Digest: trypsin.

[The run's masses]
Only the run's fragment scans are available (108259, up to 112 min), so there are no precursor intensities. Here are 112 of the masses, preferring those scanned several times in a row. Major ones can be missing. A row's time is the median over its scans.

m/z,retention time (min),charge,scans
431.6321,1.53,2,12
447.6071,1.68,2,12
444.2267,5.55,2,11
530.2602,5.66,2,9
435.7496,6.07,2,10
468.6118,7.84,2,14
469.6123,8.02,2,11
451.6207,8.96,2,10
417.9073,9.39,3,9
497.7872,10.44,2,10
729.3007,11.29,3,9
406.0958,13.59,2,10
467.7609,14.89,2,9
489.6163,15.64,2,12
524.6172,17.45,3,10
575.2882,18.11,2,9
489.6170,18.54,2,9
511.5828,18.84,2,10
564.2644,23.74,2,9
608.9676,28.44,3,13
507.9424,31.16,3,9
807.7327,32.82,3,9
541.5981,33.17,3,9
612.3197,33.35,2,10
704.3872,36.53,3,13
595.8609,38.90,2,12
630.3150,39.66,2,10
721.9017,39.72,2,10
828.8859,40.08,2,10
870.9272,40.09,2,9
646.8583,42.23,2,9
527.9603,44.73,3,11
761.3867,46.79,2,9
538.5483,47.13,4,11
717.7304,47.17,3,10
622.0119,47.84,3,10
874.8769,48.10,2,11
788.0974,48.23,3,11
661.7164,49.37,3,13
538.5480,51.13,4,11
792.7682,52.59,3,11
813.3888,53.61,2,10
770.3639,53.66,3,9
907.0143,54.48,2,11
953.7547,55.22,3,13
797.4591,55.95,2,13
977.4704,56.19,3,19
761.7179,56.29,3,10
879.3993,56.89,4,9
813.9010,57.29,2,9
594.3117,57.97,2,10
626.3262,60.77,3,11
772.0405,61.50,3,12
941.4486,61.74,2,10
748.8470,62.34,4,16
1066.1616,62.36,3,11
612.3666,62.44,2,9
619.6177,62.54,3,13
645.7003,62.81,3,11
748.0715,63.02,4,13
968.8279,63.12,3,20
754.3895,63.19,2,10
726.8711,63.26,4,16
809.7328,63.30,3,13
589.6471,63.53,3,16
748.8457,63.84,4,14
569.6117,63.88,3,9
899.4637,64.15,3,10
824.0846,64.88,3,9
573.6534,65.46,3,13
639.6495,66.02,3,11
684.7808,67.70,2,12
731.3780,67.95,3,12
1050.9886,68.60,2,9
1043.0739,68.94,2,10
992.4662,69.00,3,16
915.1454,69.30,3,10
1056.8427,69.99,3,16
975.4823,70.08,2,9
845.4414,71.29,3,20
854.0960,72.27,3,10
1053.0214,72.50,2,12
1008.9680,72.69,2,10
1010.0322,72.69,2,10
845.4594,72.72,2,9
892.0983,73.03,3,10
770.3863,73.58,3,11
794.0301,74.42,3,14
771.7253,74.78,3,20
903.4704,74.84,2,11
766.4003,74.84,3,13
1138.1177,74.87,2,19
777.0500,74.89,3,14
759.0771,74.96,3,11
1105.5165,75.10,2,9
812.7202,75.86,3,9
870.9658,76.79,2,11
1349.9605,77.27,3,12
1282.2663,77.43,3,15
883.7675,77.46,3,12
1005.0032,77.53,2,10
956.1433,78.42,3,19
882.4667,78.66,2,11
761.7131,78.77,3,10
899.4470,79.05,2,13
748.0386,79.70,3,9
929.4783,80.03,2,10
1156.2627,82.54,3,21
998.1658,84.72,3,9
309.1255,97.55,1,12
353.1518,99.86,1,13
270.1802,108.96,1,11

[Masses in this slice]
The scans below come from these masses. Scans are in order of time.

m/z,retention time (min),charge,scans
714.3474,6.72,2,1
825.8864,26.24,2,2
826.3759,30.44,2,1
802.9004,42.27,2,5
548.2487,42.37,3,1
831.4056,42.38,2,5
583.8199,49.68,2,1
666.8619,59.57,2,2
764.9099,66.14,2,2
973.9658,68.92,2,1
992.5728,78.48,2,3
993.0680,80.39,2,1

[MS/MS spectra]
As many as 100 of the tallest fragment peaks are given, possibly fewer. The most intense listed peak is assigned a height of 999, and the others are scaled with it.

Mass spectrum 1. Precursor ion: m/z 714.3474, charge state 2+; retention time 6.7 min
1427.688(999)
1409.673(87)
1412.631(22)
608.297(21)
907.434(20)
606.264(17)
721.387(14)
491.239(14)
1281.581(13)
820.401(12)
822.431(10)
ID: KTQYSLTDDQTK [fairly high]
Annotation:
1427.688	precursor
608.297	b5
907.434	y8
606.264	y5
721.387	b6
491.239	y4
1281.581	b11
820.401	y7
822.431	b7

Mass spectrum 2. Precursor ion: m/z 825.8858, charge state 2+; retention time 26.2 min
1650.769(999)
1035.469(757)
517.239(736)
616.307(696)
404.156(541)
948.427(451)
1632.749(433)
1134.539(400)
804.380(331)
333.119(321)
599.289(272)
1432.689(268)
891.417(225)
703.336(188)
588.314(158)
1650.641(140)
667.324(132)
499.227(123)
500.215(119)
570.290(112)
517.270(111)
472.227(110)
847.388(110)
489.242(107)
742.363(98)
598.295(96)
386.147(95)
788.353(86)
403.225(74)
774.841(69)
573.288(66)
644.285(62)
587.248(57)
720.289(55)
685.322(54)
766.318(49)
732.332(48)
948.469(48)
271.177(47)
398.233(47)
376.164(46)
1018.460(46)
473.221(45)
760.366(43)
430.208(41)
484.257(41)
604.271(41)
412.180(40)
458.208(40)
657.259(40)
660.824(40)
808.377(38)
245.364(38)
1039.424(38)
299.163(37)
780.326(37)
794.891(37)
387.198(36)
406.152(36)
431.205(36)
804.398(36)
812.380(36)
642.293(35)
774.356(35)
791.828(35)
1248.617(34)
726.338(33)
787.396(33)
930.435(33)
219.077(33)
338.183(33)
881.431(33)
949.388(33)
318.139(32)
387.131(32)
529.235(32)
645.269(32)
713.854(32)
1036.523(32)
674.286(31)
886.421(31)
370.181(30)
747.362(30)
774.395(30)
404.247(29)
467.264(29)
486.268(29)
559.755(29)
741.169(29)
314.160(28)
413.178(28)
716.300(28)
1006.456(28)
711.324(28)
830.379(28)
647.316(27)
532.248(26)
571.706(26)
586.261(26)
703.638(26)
ID: SMNALVSGSGTENEVR [high]
Annotation:
1650.769	precursor
1035.469	y10
517.239	b5
616.307	b6
404.156	b4
948.427	y9
1134.539	y11
804.380	y7
333.119	b3
599.289	b6-NH3
1432.689	y14
891.417	y8
703.336	b7
588.314	a6
499.227	b5-H2O
500.215	b5-NH3
517.270	y4
847.388	b9
489.242	a5
742.363	b8-H2O
598.295	b6-H2O
386.147	b4-H2O
403.225	y3
685.322	b7-H2O
398.233	int. NALV
376.164	a4
760.366	b8
430.208	int. MNAL
930.435	y9-H2O
219.077	b2
387.131	b4-NH3
886.421	b10-H2O
747.362	y6
830.379	b9-NH3

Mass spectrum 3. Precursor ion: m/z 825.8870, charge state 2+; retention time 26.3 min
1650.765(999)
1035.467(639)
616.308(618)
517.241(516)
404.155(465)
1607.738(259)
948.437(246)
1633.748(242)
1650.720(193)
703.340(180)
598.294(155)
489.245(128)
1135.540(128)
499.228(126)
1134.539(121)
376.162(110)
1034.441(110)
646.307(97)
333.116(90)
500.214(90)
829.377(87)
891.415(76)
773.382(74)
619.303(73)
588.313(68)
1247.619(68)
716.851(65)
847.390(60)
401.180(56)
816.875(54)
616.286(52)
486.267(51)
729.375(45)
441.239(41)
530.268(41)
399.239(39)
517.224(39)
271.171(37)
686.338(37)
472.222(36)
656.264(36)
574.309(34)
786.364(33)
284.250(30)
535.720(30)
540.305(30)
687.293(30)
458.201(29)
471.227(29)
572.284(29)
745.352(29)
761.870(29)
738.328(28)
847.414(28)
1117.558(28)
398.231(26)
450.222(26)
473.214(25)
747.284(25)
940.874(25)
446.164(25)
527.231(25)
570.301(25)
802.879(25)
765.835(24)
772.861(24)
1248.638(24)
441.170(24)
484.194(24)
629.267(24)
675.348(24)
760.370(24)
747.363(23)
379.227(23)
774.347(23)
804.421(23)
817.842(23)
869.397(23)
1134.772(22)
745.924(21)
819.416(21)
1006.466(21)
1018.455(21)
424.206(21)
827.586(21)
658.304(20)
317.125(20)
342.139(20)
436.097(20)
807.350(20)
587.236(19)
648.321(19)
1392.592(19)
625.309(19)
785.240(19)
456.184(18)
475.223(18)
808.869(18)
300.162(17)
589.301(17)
Same precursor as scan 2 and at about the same time. The peaks in common include that scan's b7, b8, b9, y6, y8, y9, y10 and y11.
ID: SMNALVSGSGTENEVR [high]
Annotation:
1650.765	precursor
1035.467	y10
616.308	b6
517.241	b5
404.155	b4
948.437	y9
703.340	b7
598.294	b6-H2O
489.245	a5
1135.540	y11 isotope
499.228	b5-H2O
1134.539	y11
376.162	a4
646.307	y5
333.116	b3
500.214	b5-NH3
829.377	b9-H2O
891.415	y8
773.382	y15-H2O++
588.313	a6
1247.619	y12
716.851	y14++
847.390	b9
816.875	precursor-H2O++
786.364	y7-H2O
675.348	a7
760.370	b8
747.363	y6
1018.455	y10-NH3
317.125	int. MNA

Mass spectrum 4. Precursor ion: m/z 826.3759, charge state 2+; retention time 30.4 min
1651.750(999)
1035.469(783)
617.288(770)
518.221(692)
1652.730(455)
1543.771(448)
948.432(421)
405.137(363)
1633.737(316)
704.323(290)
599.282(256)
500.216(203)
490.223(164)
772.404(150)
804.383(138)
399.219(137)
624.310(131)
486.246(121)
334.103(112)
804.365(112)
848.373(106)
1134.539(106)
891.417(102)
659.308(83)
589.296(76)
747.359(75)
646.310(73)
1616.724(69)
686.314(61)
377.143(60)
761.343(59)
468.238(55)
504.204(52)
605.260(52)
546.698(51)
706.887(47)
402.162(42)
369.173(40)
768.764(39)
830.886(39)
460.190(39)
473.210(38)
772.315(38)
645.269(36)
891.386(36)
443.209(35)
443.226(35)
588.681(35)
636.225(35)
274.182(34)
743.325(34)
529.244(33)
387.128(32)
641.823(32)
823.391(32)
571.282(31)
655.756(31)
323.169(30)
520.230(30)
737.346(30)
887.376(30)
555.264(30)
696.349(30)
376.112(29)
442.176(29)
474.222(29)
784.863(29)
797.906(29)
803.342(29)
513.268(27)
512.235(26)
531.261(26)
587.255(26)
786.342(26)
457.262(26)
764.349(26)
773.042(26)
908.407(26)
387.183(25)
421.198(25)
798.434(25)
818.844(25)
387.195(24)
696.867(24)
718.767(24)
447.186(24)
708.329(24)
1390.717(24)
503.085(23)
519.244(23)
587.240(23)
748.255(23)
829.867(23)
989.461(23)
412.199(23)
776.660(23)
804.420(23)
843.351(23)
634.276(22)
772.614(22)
Relative to scan 3, this peptide measures about 0.98 Da heavier. The peaks in common include scan 3's y5, y6, y8, y9, y10 and y11. Moved by the same mass: that scan's b3 to 334.103, b4 to 405.137, b5 to 518.221, b6 to 617.288, b7 to 704.323.
ID: SMN(deam)ALVSGSGTENEVR [high]
Annotation:
1651.750	precursor
1035.469	y10
617.288	b6
518.221	b5
948.432	y9
405.137	b4
704.323	b7
599.282	b6-H2O
500.216	b5-H2O
804.383	y7
399.219	int. N(deam)ALV
624.310	y12++
334.103	b3
848.373	b9
1134.539	y11
891.417	y8
589.296	a6
747.359	y6
646.310	y5
686.314	b7-H2O
377.143	a4
761.343	b8
274.182	y2
743.325	b8-H2O
387.128	b4-H2O
887.376	b10-H2O
708.329	y14-H2O++

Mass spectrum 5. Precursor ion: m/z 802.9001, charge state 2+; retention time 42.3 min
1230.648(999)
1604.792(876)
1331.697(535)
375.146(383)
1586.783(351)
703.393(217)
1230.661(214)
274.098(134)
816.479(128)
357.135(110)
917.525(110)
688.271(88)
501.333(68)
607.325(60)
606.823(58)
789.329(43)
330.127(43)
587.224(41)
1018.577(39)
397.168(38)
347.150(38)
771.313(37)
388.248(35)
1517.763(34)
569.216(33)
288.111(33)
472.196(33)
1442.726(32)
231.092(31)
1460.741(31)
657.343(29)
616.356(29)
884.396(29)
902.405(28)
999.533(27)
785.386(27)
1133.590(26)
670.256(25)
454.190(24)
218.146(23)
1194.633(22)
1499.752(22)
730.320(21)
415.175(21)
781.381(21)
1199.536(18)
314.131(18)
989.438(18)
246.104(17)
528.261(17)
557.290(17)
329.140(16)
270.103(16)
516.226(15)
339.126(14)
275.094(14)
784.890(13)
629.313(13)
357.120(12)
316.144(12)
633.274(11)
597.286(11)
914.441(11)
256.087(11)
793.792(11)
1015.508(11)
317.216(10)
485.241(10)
ID: SGETPDTTISDLAVAK [high]
Annotation:
1604.792	precursor
1331.697	y13
375.146	b4
703.393	y7
1230.661	y12
274.098	b3
816.479	y8
357.135	b4-H2O
917.525	y9
688.271	b7
501.333	y5
607.325	y12-NH3++
606.823	y12-H2O++
789.329	b8
587.224	b6
1018.577	y10
771.313	b8-H2O
388.248	y4
1517.763	y15
569.216	b6-H2O
472.196	b5
1442.726	y14-H2O
1460.741	y14
657.343	y13-H2O++
616.356	y6
884.396	b9-H2O
902.405	b9
1133.590	y11
670.256	b7-H2O
454.190	b5-H2O
218.146	y2
1499.752	y15-H2O
1199.536	b12-H2O
314.131	int. TPD
989.438	b10
246.104	a3
528.261	int. PDTTI
256.087	b3-H2O
317.216	y3

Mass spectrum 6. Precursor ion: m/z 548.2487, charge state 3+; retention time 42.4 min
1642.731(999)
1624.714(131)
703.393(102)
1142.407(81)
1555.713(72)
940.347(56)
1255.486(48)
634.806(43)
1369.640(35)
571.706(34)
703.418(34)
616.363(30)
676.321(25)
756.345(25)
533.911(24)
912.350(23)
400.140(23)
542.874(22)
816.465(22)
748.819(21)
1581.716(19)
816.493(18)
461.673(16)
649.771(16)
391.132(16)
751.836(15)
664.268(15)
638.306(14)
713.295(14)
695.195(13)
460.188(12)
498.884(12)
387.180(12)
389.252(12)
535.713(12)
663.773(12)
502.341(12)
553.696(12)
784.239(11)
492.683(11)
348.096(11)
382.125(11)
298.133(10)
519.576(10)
Relative to scan 5, the neutral mass is about 37.94 Da heavier. Shared peaks include that scan's y6, y7 and y8. Shifted by that mass: that scan's b9 to 940.347, y13 to 1369.640, y15 to 1555.713.
ID: SGETPDTTISDLAVAK, carrying a calcium ion in place of two protons (+37.947 Da) at an undetermined site [fairly high]
Annotation:
1642.731	precursor
703.393	y7
1142.407	b11
1555.713	y15
940.347	b9
1255.486	b12
634.806	y12++
1369.640	y13
616.363	y6
676.321	y13-H2O++
912.350	a9
816.465	y8

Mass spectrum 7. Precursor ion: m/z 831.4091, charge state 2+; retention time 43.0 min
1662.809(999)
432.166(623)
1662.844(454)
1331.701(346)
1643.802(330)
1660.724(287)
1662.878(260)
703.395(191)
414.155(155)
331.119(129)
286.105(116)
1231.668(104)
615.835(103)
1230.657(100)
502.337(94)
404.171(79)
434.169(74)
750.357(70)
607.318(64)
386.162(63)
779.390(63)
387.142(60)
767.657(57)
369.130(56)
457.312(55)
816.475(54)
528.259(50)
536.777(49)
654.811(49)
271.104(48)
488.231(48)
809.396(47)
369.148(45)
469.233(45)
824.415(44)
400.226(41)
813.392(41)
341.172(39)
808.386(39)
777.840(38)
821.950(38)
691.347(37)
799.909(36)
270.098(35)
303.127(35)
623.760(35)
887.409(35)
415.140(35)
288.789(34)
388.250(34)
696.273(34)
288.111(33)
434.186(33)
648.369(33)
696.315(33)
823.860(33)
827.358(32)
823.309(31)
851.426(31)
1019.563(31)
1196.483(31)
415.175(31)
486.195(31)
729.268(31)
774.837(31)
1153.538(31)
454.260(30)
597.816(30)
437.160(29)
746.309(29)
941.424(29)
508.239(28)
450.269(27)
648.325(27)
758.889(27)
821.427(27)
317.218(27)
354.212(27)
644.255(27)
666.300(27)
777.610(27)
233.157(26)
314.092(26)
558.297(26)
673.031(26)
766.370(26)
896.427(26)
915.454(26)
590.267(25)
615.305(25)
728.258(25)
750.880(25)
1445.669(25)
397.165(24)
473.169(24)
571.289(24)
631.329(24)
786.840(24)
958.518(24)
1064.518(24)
ID: (cam)-SGETPDTTISDLAVAK [low]
Annotation:
432.166	b4
1331.701	y13
703.395	y7
414.155	b4-H2O
331.119	b3
1231.668	y12 isotope
615.835	y12++
1230.657	y12
607.318	y12-NH3++
816.475	y8
400.226	y8-NH3++
303.127	a3
388.250	y4
941.424	b9-H2O
450.269	y9-H2O++
317.218	y3
644.255	b6
558.297	y11-H2O++
750.880	y15-NH3++

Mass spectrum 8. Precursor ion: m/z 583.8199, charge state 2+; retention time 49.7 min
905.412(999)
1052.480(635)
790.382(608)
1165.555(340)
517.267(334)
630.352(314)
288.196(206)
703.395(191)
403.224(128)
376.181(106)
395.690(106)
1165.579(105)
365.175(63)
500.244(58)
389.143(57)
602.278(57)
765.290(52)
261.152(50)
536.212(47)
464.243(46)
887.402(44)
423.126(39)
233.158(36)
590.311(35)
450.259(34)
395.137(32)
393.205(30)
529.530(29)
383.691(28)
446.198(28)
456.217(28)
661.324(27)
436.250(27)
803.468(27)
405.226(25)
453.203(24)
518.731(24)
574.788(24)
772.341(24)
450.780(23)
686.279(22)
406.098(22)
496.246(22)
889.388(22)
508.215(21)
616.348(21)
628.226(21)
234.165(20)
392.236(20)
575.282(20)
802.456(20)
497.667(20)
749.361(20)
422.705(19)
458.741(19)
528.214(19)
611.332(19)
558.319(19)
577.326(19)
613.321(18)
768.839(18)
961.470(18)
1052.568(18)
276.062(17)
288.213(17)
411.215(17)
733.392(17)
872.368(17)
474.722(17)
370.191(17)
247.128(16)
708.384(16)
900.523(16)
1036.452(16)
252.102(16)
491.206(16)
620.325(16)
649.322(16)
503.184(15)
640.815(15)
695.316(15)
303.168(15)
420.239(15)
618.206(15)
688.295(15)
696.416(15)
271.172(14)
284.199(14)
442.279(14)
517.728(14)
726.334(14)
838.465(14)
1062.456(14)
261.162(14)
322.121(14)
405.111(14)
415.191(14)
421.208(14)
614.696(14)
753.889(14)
ID: (pyro)-QGVPVLAETAAK [fairly high]
Annotation:
630.352	b7-H2O
703.395	y7
365.175	b4
464.243	b5
590.311	y6
450.259	y9++
436.250	a5
802.456	y8
577.326	b6
271.172	y3-H2O
Probable co-eluting peptide: IFDC(cam)LNDLR [z=2] - b3 376.181, y3 403.224, y4 517.267, b4 536.212, y6 790.382

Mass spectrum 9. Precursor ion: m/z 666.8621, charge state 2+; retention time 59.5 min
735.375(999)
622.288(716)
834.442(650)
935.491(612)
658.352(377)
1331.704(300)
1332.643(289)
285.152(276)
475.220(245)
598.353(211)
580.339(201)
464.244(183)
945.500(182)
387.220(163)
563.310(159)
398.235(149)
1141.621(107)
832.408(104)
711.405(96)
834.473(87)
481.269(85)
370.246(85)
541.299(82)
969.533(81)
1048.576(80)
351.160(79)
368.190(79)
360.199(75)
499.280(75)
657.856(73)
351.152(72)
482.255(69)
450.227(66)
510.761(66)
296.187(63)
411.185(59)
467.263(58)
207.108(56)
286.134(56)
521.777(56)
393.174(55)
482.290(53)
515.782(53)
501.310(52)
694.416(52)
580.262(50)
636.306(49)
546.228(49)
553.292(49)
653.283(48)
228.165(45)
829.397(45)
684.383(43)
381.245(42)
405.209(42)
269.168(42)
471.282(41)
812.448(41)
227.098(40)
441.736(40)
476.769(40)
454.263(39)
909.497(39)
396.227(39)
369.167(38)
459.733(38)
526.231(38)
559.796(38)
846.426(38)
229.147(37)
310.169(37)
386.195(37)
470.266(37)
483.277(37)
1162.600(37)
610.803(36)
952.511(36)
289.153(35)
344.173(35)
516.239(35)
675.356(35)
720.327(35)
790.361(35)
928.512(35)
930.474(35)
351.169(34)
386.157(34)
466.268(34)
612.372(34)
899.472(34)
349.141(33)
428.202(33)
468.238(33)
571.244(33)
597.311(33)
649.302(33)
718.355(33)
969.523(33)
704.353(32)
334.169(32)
ID: LGNLTVIFDANR [high]
Annotation:
735.375	y6
622.288	y5
834.442	y7
935.491	y8
658.352	precursor-NH3++
285.152	b3
475.220	y4
598.353	b6
580.339	b6-H2O
398.235	b4
481.269	b5-H2O
1048.576	y9
368.190	y6++
360.199	y3
499.280	b5
657.856	precursor-H2O++
482.255	b5-NH3
515.782	y9-H2O++
694.416	b7-NH3
459.733	y8-NH3++
1162.600	y10
718.355	y6-NH3

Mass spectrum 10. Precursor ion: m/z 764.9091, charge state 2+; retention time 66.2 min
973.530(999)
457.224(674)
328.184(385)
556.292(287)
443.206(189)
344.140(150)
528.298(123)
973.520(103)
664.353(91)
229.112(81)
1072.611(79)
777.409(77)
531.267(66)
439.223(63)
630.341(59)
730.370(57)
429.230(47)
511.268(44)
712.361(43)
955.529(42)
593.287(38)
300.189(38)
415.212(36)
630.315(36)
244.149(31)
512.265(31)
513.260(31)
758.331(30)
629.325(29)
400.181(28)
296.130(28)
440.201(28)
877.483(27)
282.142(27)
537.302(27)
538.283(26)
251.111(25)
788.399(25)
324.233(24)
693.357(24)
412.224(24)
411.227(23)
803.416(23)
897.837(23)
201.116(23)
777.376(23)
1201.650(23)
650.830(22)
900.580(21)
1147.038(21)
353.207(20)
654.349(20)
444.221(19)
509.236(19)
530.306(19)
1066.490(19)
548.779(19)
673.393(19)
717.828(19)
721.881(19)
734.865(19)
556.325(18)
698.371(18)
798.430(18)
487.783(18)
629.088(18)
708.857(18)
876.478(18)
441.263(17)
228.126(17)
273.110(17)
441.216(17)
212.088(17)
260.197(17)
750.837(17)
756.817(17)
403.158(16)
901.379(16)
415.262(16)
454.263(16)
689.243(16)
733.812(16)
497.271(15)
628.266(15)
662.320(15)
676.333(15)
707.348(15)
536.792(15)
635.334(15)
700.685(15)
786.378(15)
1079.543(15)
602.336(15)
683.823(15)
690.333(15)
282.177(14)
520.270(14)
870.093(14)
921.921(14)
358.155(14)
ID: IDVEVPVFVEGTPK [high]
Annotation:
973.530	y9
457.224	b4
328.184	b3
556.292	b5
528.298	a5
229.112	b2
1072.611	y10
777.409	y7
531.267	y5
439.223	b4-H2O
630.341	y6
429.230	a4
955.529	y9-H2O
300.189	a3
513.260	y5-H2O
629.325	int. PVFVEG
538.283	b5-H2O
1201.650	y11
876.478	y8
635.334	b6-H2O

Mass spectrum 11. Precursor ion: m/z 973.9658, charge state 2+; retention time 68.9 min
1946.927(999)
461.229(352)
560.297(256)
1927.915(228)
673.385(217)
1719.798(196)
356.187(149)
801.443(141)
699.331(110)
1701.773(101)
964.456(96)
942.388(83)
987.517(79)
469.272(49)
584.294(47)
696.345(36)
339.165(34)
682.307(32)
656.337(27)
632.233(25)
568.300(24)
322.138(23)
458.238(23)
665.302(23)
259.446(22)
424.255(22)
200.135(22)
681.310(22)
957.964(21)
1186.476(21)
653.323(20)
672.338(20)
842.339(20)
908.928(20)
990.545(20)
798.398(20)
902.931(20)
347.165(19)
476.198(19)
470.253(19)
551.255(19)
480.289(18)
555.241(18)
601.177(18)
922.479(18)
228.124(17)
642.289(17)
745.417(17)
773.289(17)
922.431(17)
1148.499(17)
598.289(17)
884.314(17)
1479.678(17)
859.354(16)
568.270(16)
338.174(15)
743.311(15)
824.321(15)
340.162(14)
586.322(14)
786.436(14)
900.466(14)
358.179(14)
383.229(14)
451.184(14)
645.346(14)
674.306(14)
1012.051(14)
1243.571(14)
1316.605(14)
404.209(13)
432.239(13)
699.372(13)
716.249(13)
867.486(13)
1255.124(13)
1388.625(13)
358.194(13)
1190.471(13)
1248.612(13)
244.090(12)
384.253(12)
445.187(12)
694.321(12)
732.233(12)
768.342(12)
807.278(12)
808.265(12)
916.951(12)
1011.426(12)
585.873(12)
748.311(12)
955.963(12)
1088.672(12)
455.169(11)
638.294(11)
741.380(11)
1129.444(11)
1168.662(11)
ID: NLQLDDC(cam)TWGAIVGDAAK [high]
Annotation:
461.229	y5
560.297	y6
673.385	y7
1719.798	y16
356.187	b3
801.443	y9
699.331	b6
1701.773	y16-H2O
942.388	b8-H2O
987.517	y10
469.272	b4
584.294	b5
339.165	b3-NH3
682.307	y13++
200.135	a2
681.310	b6-H2O
1186.476	b10-NH3
842.339	b7-NH3
470.253	int. LQLD
859.354	b7
338.174	b3-H2O
404.209	y4
1248.612	y12
244.090	int. GDA
916.951	y17++
1129.444	b9-NH3

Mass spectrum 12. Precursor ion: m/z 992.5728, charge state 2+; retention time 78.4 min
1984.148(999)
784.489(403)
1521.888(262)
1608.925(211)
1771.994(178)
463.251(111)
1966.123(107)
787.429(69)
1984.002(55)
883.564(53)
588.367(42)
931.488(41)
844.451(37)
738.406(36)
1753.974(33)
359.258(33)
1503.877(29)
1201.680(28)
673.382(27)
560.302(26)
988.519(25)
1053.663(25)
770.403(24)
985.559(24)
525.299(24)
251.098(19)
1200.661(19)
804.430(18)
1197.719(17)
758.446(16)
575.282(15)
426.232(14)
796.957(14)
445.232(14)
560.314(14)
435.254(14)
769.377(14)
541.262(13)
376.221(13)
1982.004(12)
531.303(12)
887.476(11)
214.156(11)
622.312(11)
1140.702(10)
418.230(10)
ID: LVYSPLNGSGLVPVTQVLK [high]
Annotation:
1984.148	precursor
784.489	y7
1521.888	y15
1608.925	y16
1771.994	y17
463.251	b4
787.429	b7
883.564	y8
588.367	y5
931.488	b9
844.451	b8
1753.974	y17-H2O
1503.877	y15-H2O
673.382	b6
560.302	b5
988.519	b10
1053.663	y10
770.403	b7-NH3
525.299	int. PVTQV
1200.661	b12
1197.719	y12
426.232	int. PVTQ
376.221	b3
1140.702	y11

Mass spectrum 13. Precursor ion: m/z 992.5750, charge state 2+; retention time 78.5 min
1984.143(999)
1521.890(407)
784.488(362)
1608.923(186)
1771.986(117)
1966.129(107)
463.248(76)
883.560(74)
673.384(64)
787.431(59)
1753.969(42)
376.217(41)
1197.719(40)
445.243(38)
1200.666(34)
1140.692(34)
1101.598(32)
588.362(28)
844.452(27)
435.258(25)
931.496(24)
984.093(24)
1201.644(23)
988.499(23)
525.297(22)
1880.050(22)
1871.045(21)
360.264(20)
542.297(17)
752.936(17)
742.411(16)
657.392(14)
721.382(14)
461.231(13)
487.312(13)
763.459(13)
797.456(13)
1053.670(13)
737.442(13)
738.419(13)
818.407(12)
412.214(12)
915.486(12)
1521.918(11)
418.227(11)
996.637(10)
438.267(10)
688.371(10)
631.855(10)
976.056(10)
The same precursor as scan 12 and at about the same time. Shared peaks include that scan's y7, y8, y10, y11, y12, y15, y16 and y17.
ID: LVYSPLNGSGLVPVTQVLK [high]
Annotation:
1984.143	precursor
1521.890	y15
784.488	y7
1608.923	y16
1771.986	y17
463.248	b4
883.560	y8
673.384	b6
787.431	b7
1753.969	y17-H2O
376.217	b3
1197.719	y12
445.243	b4-H2O
1200.666	b12
1140.692	y11
1101.598	b11
588.362	y5
844.452	b8
435.258	a4
931.496	b9
988.499	b10
525.297	int. PVTQV
1871.045	y18
542.297	b5-H2O
752.936	y15-NH3++
487.312	y4
1053.670	y10
412.214	int. SPLN
996.637	y9

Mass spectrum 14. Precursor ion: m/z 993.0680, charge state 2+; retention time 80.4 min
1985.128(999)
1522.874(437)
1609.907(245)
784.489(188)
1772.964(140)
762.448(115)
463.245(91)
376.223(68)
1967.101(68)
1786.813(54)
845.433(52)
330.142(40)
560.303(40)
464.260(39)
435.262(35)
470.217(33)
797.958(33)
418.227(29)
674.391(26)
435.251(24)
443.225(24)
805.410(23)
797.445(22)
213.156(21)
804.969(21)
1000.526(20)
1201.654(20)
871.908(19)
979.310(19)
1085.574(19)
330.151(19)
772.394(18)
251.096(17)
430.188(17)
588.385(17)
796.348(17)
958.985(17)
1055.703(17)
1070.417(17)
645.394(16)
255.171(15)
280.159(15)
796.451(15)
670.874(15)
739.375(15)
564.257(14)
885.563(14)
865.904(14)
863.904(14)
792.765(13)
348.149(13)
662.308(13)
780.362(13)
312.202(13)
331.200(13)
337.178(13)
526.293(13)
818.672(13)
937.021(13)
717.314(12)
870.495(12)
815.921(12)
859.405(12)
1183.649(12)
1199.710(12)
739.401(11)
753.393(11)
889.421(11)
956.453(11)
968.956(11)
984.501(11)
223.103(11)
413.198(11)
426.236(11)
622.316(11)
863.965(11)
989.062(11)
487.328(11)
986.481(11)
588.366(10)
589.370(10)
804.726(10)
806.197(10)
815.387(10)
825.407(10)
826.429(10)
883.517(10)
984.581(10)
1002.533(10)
Against scan 13, the neutral mass is about 0.99 Da heavier. Shared peaks include scan 13's b3, b4, y5 and y7. Shifted by that mass: scan 13's b8 to 845.433, b12 to 1201.654, y15 to 1522.874, y16 to 1609.907, y17 to 1772.964.
ID: LVYSPLN(deam)GSGLVPVTQVLK [medium]
Annotation:
1985.128	precursor
1522.874	y15
1609.907	y16
784.489	y7
1772.964	y17
463.245	b4
376.223	b3
845.433	b8
560.303	b5
213.156	b2
1201.654	b12
796.451	y16-H2O++
1183.649	b12-H2O
413.198	int. SPLN(deam)
487.328	y4
588.366	y5

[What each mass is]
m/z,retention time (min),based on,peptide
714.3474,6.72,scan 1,KTQYSLTDDQTK
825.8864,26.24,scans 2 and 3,SMNALVSGSGTENEVR
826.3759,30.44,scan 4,SMN(deam)ALVSGSGTENEVR
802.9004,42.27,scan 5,SGETPDTTISDLAVAK
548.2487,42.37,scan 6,SGETPDTTISDLAVAK with a calcium ion in place of two protons (+37.947 Da); the site is not settled
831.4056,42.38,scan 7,(cam)-SGETPDTTISDLAVAK (only a guess)
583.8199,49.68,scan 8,(pyro)-QGVPVLAETAAK
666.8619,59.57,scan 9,LGNLTVIFDANR
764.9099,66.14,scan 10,IDVEVPVFVEGTPK
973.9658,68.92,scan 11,NLQLDDC(cam)TWGAIVGDAAK
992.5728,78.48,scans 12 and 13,LVYSPLNGSGLVPVTQVLK
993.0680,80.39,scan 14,LVYSPLN(deam)GSGLVPVTQVLK (uncertain)